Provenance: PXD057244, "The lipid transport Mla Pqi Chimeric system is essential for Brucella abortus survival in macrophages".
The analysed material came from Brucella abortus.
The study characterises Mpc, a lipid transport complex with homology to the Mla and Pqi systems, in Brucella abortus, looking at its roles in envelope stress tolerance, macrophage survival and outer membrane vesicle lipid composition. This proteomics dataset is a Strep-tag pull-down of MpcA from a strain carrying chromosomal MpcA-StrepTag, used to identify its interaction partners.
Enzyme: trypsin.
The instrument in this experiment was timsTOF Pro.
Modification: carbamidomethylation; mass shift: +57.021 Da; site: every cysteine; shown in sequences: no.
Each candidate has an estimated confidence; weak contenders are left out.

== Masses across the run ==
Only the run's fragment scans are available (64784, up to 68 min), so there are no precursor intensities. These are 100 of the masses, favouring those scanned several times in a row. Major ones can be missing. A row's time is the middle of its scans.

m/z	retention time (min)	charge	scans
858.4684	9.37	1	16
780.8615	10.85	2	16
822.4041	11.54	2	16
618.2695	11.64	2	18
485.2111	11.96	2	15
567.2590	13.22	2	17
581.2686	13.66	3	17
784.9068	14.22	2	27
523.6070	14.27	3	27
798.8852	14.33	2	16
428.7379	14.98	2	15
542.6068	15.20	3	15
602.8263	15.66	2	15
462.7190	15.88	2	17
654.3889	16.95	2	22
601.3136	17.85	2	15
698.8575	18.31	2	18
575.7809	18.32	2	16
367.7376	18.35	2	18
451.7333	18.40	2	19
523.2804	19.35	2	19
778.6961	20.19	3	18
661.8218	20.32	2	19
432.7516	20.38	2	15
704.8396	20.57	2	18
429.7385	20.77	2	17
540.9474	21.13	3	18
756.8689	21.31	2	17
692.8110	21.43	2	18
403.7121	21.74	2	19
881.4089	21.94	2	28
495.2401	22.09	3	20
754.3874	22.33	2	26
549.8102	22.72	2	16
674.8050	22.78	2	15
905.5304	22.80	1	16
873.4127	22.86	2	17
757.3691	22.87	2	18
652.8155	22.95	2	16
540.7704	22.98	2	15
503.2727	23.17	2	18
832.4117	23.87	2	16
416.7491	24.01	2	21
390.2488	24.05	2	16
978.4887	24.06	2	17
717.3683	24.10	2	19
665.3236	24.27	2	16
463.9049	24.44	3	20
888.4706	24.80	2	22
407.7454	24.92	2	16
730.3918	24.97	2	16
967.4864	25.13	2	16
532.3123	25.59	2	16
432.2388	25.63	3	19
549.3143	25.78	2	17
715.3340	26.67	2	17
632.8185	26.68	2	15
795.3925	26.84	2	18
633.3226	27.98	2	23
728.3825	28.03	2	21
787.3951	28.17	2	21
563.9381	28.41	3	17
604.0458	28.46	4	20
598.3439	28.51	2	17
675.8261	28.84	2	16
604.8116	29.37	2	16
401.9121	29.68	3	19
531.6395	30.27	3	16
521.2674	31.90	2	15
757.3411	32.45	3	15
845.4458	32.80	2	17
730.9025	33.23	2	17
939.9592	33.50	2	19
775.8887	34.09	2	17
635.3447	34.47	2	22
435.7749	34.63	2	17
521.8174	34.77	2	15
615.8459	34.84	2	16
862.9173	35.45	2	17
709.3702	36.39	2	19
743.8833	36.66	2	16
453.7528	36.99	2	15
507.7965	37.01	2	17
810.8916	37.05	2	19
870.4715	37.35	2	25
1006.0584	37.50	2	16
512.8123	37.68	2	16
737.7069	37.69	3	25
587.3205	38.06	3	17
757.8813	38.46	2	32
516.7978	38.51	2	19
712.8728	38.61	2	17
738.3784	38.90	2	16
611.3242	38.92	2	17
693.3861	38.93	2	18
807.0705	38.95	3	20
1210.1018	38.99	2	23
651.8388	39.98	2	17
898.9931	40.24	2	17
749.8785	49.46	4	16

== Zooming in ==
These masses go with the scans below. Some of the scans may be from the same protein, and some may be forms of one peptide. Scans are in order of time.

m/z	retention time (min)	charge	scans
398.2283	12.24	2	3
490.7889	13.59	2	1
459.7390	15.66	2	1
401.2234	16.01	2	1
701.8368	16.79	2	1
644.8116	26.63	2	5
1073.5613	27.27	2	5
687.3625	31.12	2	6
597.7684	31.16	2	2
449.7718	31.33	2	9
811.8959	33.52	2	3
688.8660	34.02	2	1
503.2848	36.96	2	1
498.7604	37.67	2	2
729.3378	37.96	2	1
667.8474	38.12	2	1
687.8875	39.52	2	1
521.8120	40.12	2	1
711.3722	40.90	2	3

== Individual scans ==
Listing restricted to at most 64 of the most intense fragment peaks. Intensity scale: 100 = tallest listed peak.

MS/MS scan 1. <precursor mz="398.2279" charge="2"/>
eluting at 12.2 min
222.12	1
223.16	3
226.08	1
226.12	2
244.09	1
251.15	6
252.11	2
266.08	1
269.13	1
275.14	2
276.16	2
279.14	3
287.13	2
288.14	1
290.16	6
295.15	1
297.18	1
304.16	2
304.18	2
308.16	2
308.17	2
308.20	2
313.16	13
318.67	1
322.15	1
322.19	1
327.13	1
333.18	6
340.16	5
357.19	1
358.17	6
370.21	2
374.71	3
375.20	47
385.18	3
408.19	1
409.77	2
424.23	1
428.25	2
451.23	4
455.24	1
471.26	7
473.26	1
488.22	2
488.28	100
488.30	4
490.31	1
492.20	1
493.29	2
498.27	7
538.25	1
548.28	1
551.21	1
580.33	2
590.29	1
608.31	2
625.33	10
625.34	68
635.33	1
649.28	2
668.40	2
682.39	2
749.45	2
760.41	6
Top hit: GIHIAER (firm)
From: Homospermidine synthase (BruAb2_0078, Q57A05)
Assigned peaks: 304.16 (y2+) | 375.20 (y3+) | 488.28 (y4+) | 625.34 (y5+) | 308.17 (b3+) | 287.13 (y2-NH3+) | 357.19 (y3-H2O+) | 358.17 (y3-NH3+) | 471.26 (y4-NH3+) | 608.31 (y5-NH3+) | 290.16 (b3-H2O+) | 322.19 (internal HIA) | 451.23 (internal HIAE)

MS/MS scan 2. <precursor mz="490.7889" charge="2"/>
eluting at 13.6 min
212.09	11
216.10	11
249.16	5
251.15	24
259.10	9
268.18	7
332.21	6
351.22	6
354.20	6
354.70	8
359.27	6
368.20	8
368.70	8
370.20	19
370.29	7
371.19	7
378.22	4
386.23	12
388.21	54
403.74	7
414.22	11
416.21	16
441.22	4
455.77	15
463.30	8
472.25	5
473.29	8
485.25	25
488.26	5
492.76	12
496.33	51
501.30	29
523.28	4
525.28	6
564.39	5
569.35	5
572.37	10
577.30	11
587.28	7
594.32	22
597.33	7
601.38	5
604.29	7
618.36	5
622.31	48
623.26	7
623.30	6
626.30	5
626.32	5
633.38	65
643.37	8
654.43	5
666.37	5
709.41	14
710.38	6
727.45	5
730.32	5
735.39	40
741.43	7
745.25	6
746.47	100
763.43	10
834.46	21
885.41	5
Top hit: AYLHHLVK (firm)
From: Queuine tRNA-ribosyltransferase (tgt, Q57D46)
Assigned peaks: 359.27 (y3+) | 496.33 (y4+) | 633.38 (y5+) | 746.47 (y6+) | 485.25 (b4+) | 622.31 (b5+) | 735.39 (b6+) | 368.20 (b6++) | 834.46 (b7+) | 594.32 (a5+) | 388.21 (internal LHH) | 414.22 (internal YLH) | 501.30 (internal LHHL)

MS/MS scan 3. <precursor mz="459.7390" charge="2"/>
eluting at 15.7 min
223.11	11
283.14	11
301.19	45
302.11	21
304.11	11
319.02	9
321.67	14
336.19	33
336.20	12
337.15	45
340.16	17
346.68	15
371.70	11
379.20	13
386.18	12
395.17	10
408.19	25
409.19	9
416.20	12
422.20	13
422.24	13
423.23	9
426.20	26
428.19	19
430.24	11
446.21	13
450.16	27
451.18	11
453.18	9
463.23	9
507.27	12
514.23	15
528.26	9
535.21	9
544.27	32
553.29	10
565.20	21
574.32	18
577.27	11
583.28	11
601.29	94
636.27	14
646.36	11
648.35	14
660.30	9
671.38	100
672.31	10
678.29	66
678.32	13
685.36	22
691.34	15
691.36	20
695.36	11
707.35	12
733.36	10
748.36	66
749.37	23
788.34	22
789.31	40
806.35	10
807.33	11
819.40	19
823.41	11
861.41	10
Top hit: VAFGDQPGK (firm)
From: Queuine tRNA-ribosyltransferase (tgt, Q57D46)
Assigned peaks: 301.19 (y3+) | 544.27 (y5+) | 601.29 (y6+) | 748.36 (y7+) | 819.40 (y8+) | 583.28 (y6-H2O+) | 283.14 (internal QPG)

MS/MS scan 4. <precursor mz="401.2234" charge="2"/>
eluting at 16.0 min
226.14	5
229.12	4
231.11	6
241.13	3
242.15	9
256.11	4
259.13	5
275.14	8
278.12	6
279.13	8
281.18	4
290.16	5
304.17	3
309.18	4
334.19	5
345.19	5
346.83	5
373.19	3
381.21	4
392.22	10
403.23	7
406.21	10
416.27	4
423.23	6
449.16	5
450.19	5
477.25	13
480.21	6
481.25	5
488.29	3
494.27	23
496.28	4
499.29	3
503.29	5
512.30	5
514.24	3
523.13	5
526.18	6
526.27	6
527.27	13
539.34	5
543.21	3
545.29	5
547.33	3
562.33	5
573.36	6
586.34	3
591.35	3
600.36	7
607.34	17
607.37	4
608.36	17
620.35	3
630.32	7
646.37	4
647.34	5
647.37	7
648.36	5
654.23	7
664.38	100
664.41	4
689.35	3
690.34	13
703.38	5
Top hit: HGLAFTR (firm)
From: Queuine tRNA-ribosyltransferase (tgt, Q57D46)
Assigned peaks: 423.23 (y3+) | 494.27 (y4+) | 607.34 (y5+) | 664.38 (y6+) | 526.27 (b5+) | 406.21 (y3-NH3+) | 477.25 (y4-NH3+) | 646.37 (y6-H2O+) | 647.34 (y6-NH3+) | 290.16 (b3-H2O+) | 392.22 (prec-H2O++) | 242.15 (internal GLA)

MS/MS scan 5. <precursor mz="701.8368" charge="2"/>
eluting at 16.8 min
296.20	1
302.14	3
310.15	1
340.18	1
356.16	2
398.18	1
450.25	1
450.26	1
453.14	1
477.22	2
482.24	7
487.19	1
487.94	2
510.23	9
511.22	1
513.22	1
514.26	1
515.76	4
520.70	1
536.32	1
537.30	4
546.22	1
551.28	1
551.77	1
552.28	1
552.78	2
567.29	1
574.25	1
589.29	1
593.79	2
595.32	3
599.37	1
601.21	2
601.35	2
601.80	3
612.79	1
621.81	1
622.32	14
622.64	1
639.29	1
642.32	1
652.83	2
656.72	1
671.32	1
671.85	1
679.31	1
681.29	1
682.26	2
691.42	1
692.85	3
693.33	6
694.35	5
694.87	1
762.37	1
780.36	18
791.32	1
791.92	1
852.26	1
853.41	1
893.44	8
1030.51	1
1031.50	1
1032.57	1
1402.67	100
Top hit: AETAHLSGGEFQR (firm)
From: Zinc import ATP-binding protein ZnuC (znuC, Q576K0)
Assigned peaks: 450.25 (y3+) | 693.33 (y6+) | 780.36 (y7+) | 893.44 (y8+) | 1030.51 (y9+) | 515.76 (y9++) | 551.28 (y10++) | 601.80 (y11++) | 302.14 (b3+) | 510.23 (b5+) | 477.22 (b10++) | 482.24 (a5+) | 1402.67 (prec+)

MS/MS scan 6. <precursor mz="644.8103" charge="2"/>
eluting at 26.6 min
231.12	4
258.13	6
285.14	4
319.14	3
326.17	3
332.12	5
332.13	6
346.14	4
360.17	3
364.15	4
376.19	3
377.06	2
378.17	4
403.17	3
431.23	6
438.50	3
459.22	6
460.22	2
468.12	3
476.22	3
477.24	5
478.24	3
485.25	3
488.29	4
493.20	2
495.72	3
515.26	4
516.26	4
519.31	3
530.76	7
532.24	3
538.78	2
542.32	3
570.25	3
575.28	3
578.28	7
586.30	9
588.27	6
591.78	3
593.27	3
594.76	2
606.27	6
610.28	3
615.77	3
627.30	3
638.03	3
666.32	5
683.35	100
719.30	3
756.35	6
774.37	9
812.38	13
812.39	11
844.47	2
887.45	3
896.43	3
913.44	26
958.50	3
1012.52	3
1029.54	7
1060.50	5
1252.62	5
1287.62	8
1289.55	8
Top hit: LDFTEPAPQDR (firm)
From: Homospermidine synthase (BruAb2_0078, Q57A05)
Assigned peaks: 515.26 (y4+) | 586.30 (y5+) | 683.35 (y6+) | 812.39 (y7+) | 913.44 (y8+) | 1060.50 (y9+) | 530.76 (y9++) | 588.27 (y10++) | 376.19 (b3+) | 477.24 (b4+) | 606.27 (b5+) | 774.37 (b7+) | 285.14 (y5-NH3++) | 666.32 (y6-NH3+) | 459.22 (b4-H2O+) | 756.35 (b7-H2O+) | 578.28 (a5+) | 364.15 (internal DFT) | 378.17 (internal FTE)

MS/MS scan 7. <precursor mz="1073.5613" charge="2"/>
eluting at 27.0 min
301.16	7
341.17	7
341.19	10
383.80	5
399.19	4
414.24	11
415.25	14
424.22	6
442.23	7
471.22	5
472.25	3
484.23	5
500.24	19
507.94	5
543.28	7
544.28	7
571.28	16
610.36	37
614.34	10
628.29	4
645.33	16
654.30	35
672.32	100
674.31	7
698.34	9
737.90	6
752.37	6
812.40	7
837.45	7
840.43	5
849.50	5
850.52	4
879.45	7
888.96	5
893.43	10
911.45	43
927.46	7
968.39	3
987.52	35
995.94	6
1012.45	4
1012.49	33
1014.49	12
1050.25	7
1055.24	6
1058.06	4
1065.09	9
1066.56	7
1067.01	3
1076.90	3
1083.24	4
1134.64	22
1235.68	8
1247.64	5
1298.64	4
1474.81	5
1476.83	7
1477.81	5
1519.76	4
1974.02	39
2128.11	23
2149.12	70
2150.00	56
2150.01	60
Top hit: not identified

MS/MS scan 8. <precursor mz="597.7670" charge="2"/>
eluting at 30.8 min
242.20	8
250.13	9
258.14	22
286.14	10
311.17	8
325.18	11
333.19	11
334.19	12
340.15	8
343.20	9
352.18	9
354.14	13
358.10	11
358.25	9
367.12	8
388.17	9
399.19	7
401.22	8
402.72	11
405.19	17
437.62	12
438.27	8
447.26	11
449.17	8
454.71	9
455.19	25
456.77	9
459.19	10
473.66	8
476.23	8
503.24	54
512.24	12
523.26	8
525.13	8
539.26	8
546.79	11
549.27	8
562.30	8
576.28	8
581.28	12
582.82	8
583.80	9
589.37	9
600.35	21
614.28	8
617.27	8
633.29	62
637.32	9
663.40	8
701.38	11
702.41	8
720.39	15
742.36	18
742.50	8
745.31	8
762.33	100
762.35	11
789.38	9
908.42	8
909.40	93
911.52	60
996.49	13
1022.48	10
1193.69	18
Top hit: DGLFEEDVDR (good)
From: Homospermidine synthase (BruAb2_0078, Q57A05)
Assigned peaks: 633.29 (y5+) | 762.33 (y6+) | 909.40 (y7+) | 1022.48 (y8+) | 286.14 (b3+) | 745.31 (y6-NH3+) | 503.24 (y8-NH3++) | 258.14 (a3+)

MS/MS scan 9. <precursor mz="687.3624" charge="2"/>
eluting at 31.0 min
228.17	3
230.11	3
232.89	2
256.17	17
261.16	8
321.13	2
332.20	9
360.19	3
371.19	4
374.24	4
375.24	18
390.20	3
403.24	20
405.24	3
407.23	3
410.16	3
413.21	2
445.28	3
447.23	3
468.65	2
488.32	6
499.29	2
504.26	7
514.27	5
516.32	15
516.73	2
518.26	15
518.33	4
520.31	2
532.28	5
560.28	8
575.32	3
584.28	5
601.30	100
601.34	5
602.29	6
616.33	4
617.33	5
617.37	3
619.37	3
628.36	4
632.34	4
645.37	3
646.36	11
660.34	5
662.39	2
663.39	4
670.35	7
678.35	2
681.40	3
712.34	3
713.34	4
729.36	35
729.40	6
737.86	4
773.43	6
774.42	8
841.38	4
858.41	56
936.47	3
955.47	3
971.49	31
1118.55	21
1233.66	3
Top hit: AAIFLEQPGGNTR (firm)
From: Homospermidine synthase (BruAb2_0078, Q57A05)
Assigned peaks: 447.23 (y4+) | 504.26 (y5+) | 601.30 (y6+) | 729.36 (y7+) | 858.41 (y8+) | 971.49 (y9+) | 1118.55 (y10+) | 616.33 (y11++) | 256.17 (b3+) | 403.24 (b4+) | 516.32 (b5+) | 773.43 (b7+) | 584.28 (y6-NH3+) | 712.34 (y7-NH3+) | 841.38 (y8-NH3+) | 228.17 (a3+) | 375.24 (a4+) | 488.32 (a5+) | 678.35 (prec-H2O++) | 261.16 (internal IF) | 332.20 (internal AIF) | 371.19 (internal LEQ) | 374.24 (internal IFL) | 390.20 (internal FLE) | 518.26 (internal FLEQ)

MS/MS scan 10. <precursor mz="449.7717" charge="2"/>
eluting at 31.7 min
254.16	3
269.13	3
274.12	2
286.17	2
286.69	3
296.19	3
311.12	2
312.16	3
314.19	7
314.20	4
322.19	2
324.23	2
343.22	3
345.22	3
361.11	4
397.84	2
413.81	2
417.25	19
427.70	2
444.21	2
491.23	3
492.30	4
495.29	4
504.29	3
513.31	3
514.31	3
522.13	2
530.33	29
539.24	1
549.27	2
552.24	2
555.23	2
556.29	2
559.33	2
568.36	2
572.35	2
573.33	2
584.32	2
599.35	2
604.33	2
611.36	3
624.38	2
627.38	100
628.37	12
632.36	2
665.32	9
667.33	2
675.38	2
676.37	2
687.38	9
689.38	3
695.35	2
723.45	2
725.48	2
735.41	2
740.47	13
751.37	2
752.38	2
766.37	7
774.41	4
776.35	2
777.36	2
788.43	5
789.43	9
Top hit: GTLPLIER (firm)
From: Homospermidine synthase (BruAb2_0078, Q57A05)
Assigned peaks: 417.25 (y3+) | 530.33 (y4+) | 627.38 (y5+) | 314.20 (y5++) | 740.47 (y6+) | 513.31 (y4-NH3+) | 723.45 (y6-NH3+) | 324.23 (internal LPL)

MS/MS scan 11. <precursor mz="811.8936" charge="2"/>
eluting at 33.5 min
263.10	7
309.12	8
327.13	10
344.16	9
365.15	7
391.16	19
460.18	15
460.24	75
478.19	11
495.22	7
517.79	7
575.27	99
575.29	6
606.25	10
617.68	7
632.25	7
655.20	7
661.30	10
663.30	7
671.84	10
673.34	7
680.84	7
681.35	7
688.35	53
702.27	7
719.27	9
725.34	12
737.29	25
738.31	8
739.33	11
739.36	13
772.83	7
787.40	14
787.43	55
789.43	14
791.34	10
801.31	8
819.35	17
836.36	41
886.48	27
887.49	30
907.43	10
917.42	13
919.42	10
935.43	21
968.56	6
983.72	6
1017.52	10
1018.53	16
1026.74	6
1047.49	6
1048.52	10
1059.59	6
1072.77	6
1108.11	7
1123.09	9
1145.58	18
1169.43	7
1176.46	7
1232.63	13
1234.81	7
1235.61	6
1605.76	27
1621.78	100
Top hit: FDQSQMVVIDPSEK (firm)
From: Homospermidine synthase (BruAb2_0078, Q57A05)
Assigned peaks: 460.24 (y4+) | 575.27 (y5+) | 688.35 (y6+) | 787.43 (y7+) | 886.48 (y8+) | 1017.52 (y9+) | 1145.58 (y10+) | 1232.63 (y11+) | 680.84 (y12++) | 263.10 (b2+) | 391.16 (b3+) | 478.19 (b4+) | 606.25 (b5+) | 737.29 (b6+) | 836.36 (b7+) | 935.43 (b8+) | 1048.52 (b9+) | 671.84 (y12-H2O++) | 460.18 (b4-H2O+) | 719.27 (b6-H2O+) | 819.35 (b7-NH3+) | 917.42 (b8-H2O+) | 907.43 (a8+) | 344.16 (internal QSQ) | 681.35 (y12++ isotope) | 887.49 (y8+ isotope)

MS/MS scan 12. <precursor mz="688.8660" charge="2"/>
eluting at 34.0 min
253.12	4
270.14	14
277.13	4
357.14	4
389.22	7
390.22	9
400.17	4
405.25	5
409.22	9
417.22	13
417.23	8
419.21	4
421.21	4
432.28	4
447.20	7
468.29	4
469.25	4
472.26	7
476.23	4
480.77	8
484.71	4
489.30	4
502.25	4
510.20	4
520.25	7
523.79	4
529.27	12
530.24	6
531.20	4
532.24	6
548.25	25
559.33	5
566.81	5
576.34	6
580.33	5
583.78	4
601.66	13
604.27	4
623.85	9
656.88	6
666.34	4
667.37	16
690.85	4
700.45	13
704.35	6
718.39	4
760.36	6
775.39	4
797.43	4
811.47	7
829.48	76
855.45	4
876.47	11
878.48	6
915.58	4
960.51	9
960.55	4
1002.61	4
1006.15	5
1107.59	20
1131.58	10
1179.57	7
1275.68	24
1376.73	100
Top hit: TPAFMPVGTAGTVK (good)
From: Queuine tRNA-ribosyltransferase (tgt, Q57D46)
Assigned peaks: 576.34 (y6+) | 829.48 (y9+) | 960.51 (y10+) | 480.77 (y10++) | 1107.59 (y11+) | 1275.68 (y13+) | 270.14 (b3+) | 417.22 (b4+) | 548.25 (b5+) | 811.47 (y9-H2O+) | 472.26 (y10-NH3++) | 530.24 (b5-H2O+) | 389.22 (a4+) | 1376.73 (prec+) | 447.20 (internal PAFM)

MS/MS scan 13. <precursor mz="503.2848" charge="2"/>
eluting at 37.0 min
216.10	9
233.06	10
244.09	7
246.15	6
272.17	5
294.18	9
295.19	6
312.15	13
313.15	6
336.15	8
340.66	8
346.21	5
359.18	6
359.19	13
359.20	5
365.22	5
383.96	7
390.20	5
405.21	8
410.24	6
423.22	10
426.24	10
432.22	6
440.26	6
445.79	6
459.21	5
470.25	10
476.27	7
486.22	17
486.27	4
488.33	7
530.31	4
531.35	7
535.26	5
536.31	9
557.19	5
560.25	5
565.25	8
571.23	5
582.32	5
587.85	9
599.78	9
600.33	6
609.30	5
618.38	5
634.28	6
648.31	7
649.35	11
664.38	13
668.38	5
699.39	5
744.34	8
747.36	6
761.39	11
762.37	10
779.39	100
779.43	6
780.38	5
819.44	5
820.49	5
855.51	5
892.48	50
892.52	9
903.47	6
Top hit: LLDQLEFK (firm)
From: RbsA-2, ribose ABC transporter, ATP-binding protein (rbsA-2, Q57BP4)
Assigned peaks: 294.18 (y2+) | 423.22 (y3+) | 536.31 (y4+) | 779.39 (y6+) | 390.20 (y6++) | 892.48 (y7+) | 405.21 (y3-H2O+) | 761.39 (y6-H2O+) | 762.37 (y6-NH3+) | 486.22 (internal DQLE)

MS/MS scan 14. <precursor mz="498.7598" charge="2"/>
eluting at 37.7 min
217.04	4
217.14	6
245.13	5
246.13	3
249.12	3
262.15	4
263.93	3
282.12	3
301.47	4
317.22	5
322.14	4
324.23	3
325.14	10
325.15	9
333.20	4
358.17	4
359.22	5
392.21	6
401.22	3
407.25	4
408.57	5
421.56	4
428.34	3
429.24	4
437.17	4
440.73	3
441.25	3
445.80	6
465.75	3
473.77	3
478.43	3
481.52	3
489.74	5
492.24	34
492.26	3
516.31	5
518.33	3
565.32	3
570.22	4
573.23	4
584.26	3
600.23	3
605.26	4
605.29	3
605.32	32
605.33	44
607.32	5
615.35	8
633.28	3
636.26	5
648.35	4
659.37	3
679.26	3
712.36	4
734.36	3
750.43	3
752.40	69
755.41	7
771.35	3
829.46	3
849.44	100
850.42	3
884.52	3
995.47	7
Top hit: FPFLTESR (firm)
From: Hydrolase, haloacid dehalogenase-like family (BruAb1_0514, Q57EM9)
Assigned peaks: 262.15 (y2+) | 492.24 (y4+) | 605.33 (y5+) | 752.40 (y6+) | 849.44 (y7+) | 245.13 (b2+)

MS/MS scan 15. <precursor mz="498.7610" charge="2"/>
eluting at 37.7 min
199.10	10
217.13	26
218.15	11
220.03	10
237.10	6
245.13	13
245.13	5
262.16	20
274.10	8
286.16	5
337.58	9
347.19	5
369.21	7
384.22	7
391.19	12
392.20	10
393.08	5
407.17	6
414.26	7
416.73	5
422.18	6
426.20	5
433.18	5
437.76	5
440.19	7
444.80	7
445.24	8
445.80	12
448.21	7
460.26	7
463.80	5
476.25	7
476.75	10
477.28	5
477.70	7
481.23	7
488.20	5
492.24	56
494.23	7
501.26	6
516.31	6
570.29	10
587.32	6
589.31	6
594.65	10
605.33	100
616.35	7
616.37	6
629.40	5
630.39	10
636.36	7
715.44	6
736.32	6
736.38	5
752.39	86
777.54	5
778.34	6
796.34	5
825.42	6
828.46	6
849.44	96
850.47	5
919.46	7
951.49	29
Same precursor as scan 14 and at about the same time. Shared peaks include that scan's b2+, y2+, y4+, y5+, y6+ and y7+.
Top hit: FPFLTESR (firm)
From: Hydrolase, haloacid dehalogenase-like family (BruAb1_0514, Q57EM9)
Assigned peaks: 262.16 (y2+) | 391.19 (y3+) | 492.24 (y4+) | 605.33 (y5+) | 752.39 (y6+) | 849.44 (y7+) | 245.13 (b2+) | 392.20 (b3+) | 587.32 (y5-H2O+) | 217.13 (a2+)

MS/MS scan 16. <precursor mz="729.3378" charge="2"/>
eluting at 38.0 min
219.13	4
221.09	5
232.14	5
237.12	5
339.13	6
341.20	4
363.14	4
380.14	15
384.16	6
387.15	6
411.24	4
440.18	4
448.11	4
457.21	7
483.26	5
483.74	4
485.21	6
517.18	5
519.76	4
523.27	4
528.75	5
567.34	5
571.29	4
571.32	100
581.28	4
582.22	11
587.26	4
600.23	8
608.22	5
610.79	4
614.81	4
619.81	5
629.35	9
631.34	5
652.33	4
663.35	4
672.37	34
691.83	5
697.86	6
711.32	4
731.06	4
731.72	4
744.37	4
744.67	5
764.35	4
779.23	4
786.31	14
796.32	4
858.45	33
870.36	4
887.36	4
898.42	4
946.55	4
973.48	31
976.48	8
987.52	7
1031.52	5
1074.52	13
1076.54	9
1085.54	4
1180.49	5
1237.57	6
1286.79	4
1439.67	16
Top hit: GYYTDWTPLEGR (firm)
From: Homospermidine synthase (BruAb2_0078, Q57A05)
Assigned peaks: 232.14 (y2+) | 571.32 (y5+) | 672.37 (y6+) | 858.45 (y7+) | 973.48 (y8+) | 1074.52 (y9+) | 1237.57 (y10+) | 221.09 (b2+) | 384.16 (b3+) | 485.21 (b4+) | 600.23 (b5+) | 786.31 (b6+) | 887.36 (b7+) | 528.75 (y9-H2O++) | 610.79 (y10-NH3++) | 691.83 (y11-H2O++) | 582.22 (b5-H2O+) | 457.21 (a4+) | 380.14 (internal YTD)

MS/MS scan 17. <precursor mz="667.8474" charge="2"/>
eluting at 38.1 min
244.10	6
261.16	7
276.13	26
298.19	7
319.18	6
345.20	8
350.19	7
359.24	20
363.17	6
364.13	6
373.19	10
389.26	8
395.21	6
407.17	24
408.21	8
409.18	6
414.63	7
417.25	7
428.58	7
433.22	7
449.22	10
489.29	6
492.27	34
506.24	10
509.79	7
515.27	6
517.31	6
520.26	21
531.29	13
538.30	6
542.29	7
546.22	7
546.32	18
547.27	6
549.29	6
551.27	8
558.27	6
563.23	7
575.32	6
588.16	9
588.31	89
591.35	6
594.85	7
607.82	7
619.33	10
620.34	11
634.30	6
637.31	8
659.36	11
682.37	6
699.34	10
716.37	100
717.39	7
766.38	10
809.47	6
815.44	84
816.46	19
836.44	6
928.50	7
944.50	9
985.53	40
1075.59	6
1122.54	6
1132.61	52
Top hit: AMFGIVQGGDIAR (firm)
From: Queuine tRNA-ribosyltransferase (tgt, Q57D46)
Assigned peaks: 359.24 (y3+) | 531.29 (y5+) | 588.31 (y6+) | 716.37 (y7+) | 815.44 (y8+) | 928.50 (y9+) | 985.53 (y10+) | 1132.61 (y11+) | 407.17 (b4+) | 520.26 (b5+) | 619.33 (b6+) | 699.34 (y7-NH3+) | 417.25 (internal FGIV) | 449.22 (internal MFGI)

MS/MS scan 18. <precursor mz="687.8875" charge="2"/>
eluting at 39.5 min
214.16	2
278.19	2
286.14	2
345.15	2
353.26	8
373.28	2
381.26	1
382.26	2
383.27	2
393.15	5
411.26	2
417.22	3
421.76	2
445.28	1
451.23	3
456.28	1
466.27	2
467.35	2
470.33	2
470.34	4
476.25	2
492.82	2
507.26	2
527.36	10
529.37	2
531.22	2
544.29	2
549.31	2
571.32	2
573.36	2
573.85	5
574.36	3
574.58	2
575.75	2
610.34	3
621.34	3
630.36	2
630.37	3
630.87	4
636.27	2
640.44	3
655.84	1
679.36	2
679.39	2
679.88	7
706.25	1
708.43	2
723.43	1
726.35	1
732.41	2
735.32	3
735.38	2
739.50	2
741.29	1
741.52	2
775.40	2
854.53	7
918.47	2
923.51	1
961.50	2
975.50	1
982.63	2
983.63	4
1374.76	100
Top hit: DNYKDVLGPLLK (firm)
From: Homospermidine synthase (BruAb2_0078, Q57A05)
Assigned peaks: 373.28 (y3+) | 470.33 (y4+) | 527.36 (y5+) | 640.44 (y6+) | 739.50 (y7+) | 854.53 (y8+) | 982.63 (y9+) | 630.37 (y11++) | 393.15 (b3+) | 636.27 (b5+) | 735.32 (b6+) | 1374.76 (prec+) | 630.87 (y11++ isotope)

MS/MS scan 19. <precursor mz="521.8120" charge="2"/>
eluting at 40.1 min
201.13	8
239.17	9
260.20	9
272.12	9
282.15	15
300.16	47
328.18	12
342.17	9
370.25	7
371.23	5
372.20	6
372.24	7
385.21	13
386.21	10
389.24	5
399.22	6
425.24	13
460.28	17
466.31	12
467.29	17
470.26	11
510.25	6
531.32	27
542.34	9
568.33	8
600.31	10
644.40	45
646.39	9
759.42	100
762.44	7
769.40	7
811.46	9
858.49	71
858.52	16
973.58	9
Top hit: ALVDLAAELK (firm)
From: Homospermidine synthase (BruAb2_0078, Q57A05)
Assigned peaks: 260.20 (y2+) | 389.24 (y3+) | 460.28 (y4+) | 531.32 (y5+) | 644.40 (y6+) | 759.42 (y7+) | 858.49 (y8+) | 399.22 (b4+) | 371.23 (y3-H2O+) | 300.16 (internal DLA)

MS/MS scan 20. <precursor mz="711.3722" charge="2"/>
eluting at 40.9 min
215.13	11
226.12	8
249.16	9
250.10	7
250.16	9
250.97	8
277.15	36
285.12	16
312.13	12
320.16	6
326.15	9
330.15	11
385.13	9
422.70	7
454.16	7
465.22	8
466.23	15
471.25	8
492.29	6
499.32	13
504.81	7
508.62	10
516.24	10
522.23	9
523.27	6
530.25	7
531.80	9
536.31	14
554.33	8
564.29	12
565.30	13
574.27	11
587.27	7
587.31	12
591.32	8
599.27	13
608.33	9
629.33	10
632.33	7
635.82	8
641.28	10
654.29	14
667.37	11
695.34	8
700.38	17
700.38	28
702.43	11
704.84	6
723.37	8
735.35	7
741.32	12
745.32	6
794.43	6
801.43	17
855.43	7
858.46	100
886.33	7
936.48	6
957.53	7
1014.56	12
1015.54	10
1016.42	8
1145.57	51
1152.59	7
Top hit: YLMGVGTPDDILK (firm)
From: Queuine tRNA-ribosyltransferase (tgt, Q57D46)
Assigned peaks: 700.38 (y6+) | 801.43 (y7+) | 858.46 (y8+) | 957.53 (y9+) | 1014.56 (y10+) | 1145.57 (y11+) | 277.15 (b2+) | 465.22 (b4+) | 564.29 (b5+) | 249.16 (a2+)

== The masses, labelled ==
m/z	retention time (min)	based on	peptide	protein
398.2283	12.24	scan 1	GIHIAER	Homospermidine synthase (Q57A05)
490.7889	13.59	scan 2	AYLHHLVK	tgt
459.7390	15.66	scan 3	VAFGDQPGK	tgt
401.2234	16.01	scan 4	HGLAFTR	tgt
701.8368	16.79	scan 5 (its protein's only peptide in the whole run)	AETAHLSGGEFQR	znuC (rests on one peptide)
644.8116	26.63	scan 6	LDFTEPAPQDR	Homospermidine synthase (Q57A05)
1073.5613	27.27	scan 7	not assigned	-
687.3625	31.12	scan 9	AAIFLEQPGGNTR	Homospermidine synthase (Q57A05)
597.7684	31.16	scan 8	DGLFEEDVDR	Homospermidine synthase (Q57A05)
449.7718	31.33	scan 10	GTLPLIER	Homospermidine synthase (Q57A05)
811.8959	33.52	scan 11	FDQSQMVVIDPSEK	Homospermidine synthase (Q57A05)
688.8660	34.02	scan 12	TPAFMPVGTAGTVK	tgt
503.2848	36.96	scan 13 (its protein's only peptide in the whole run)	LLDQLEFK	rbsA-2 (rests on one peptide)
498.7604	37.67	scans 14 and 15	FPFLTESR	Hydrolase, haloacid dehalogenase-like family (Q57EM9)
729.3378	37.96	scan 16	GYYTDWTPLEGR	Homospermidine synthase (Q57A05)
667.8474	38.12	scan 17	AMFGIVQGGDIAR	tgt
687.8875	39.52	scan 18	DNYKDVLGPLLK	Homospermidine synthase (Q57A05)
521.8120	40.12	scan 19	ALVDLAAELK	Homospermidine synthase (Q57A05)
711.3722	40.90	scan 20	YLMGVGTPDDILK	tgt

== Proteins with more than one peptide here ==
- Scans 1, 6, 8, 9, 10, 11, 16, 18 and 19: 9 peptides of Homospermidine synthase (BruAb2_0078, Q57A05). These scans cover residues 27-34, 38-51, 71-82, 175-195, 209-215, 270-282 and 448-469 of its 481 residues.
- Scans 2, 3, 4, 12, 17 and 20: 6 peptides of Queuine tRNA-ribosyltransferase (tgt, Q57D46). These scans cover residues 31-44, 176-197, 246-258, 278-284 and 317-324 of its 377 residues.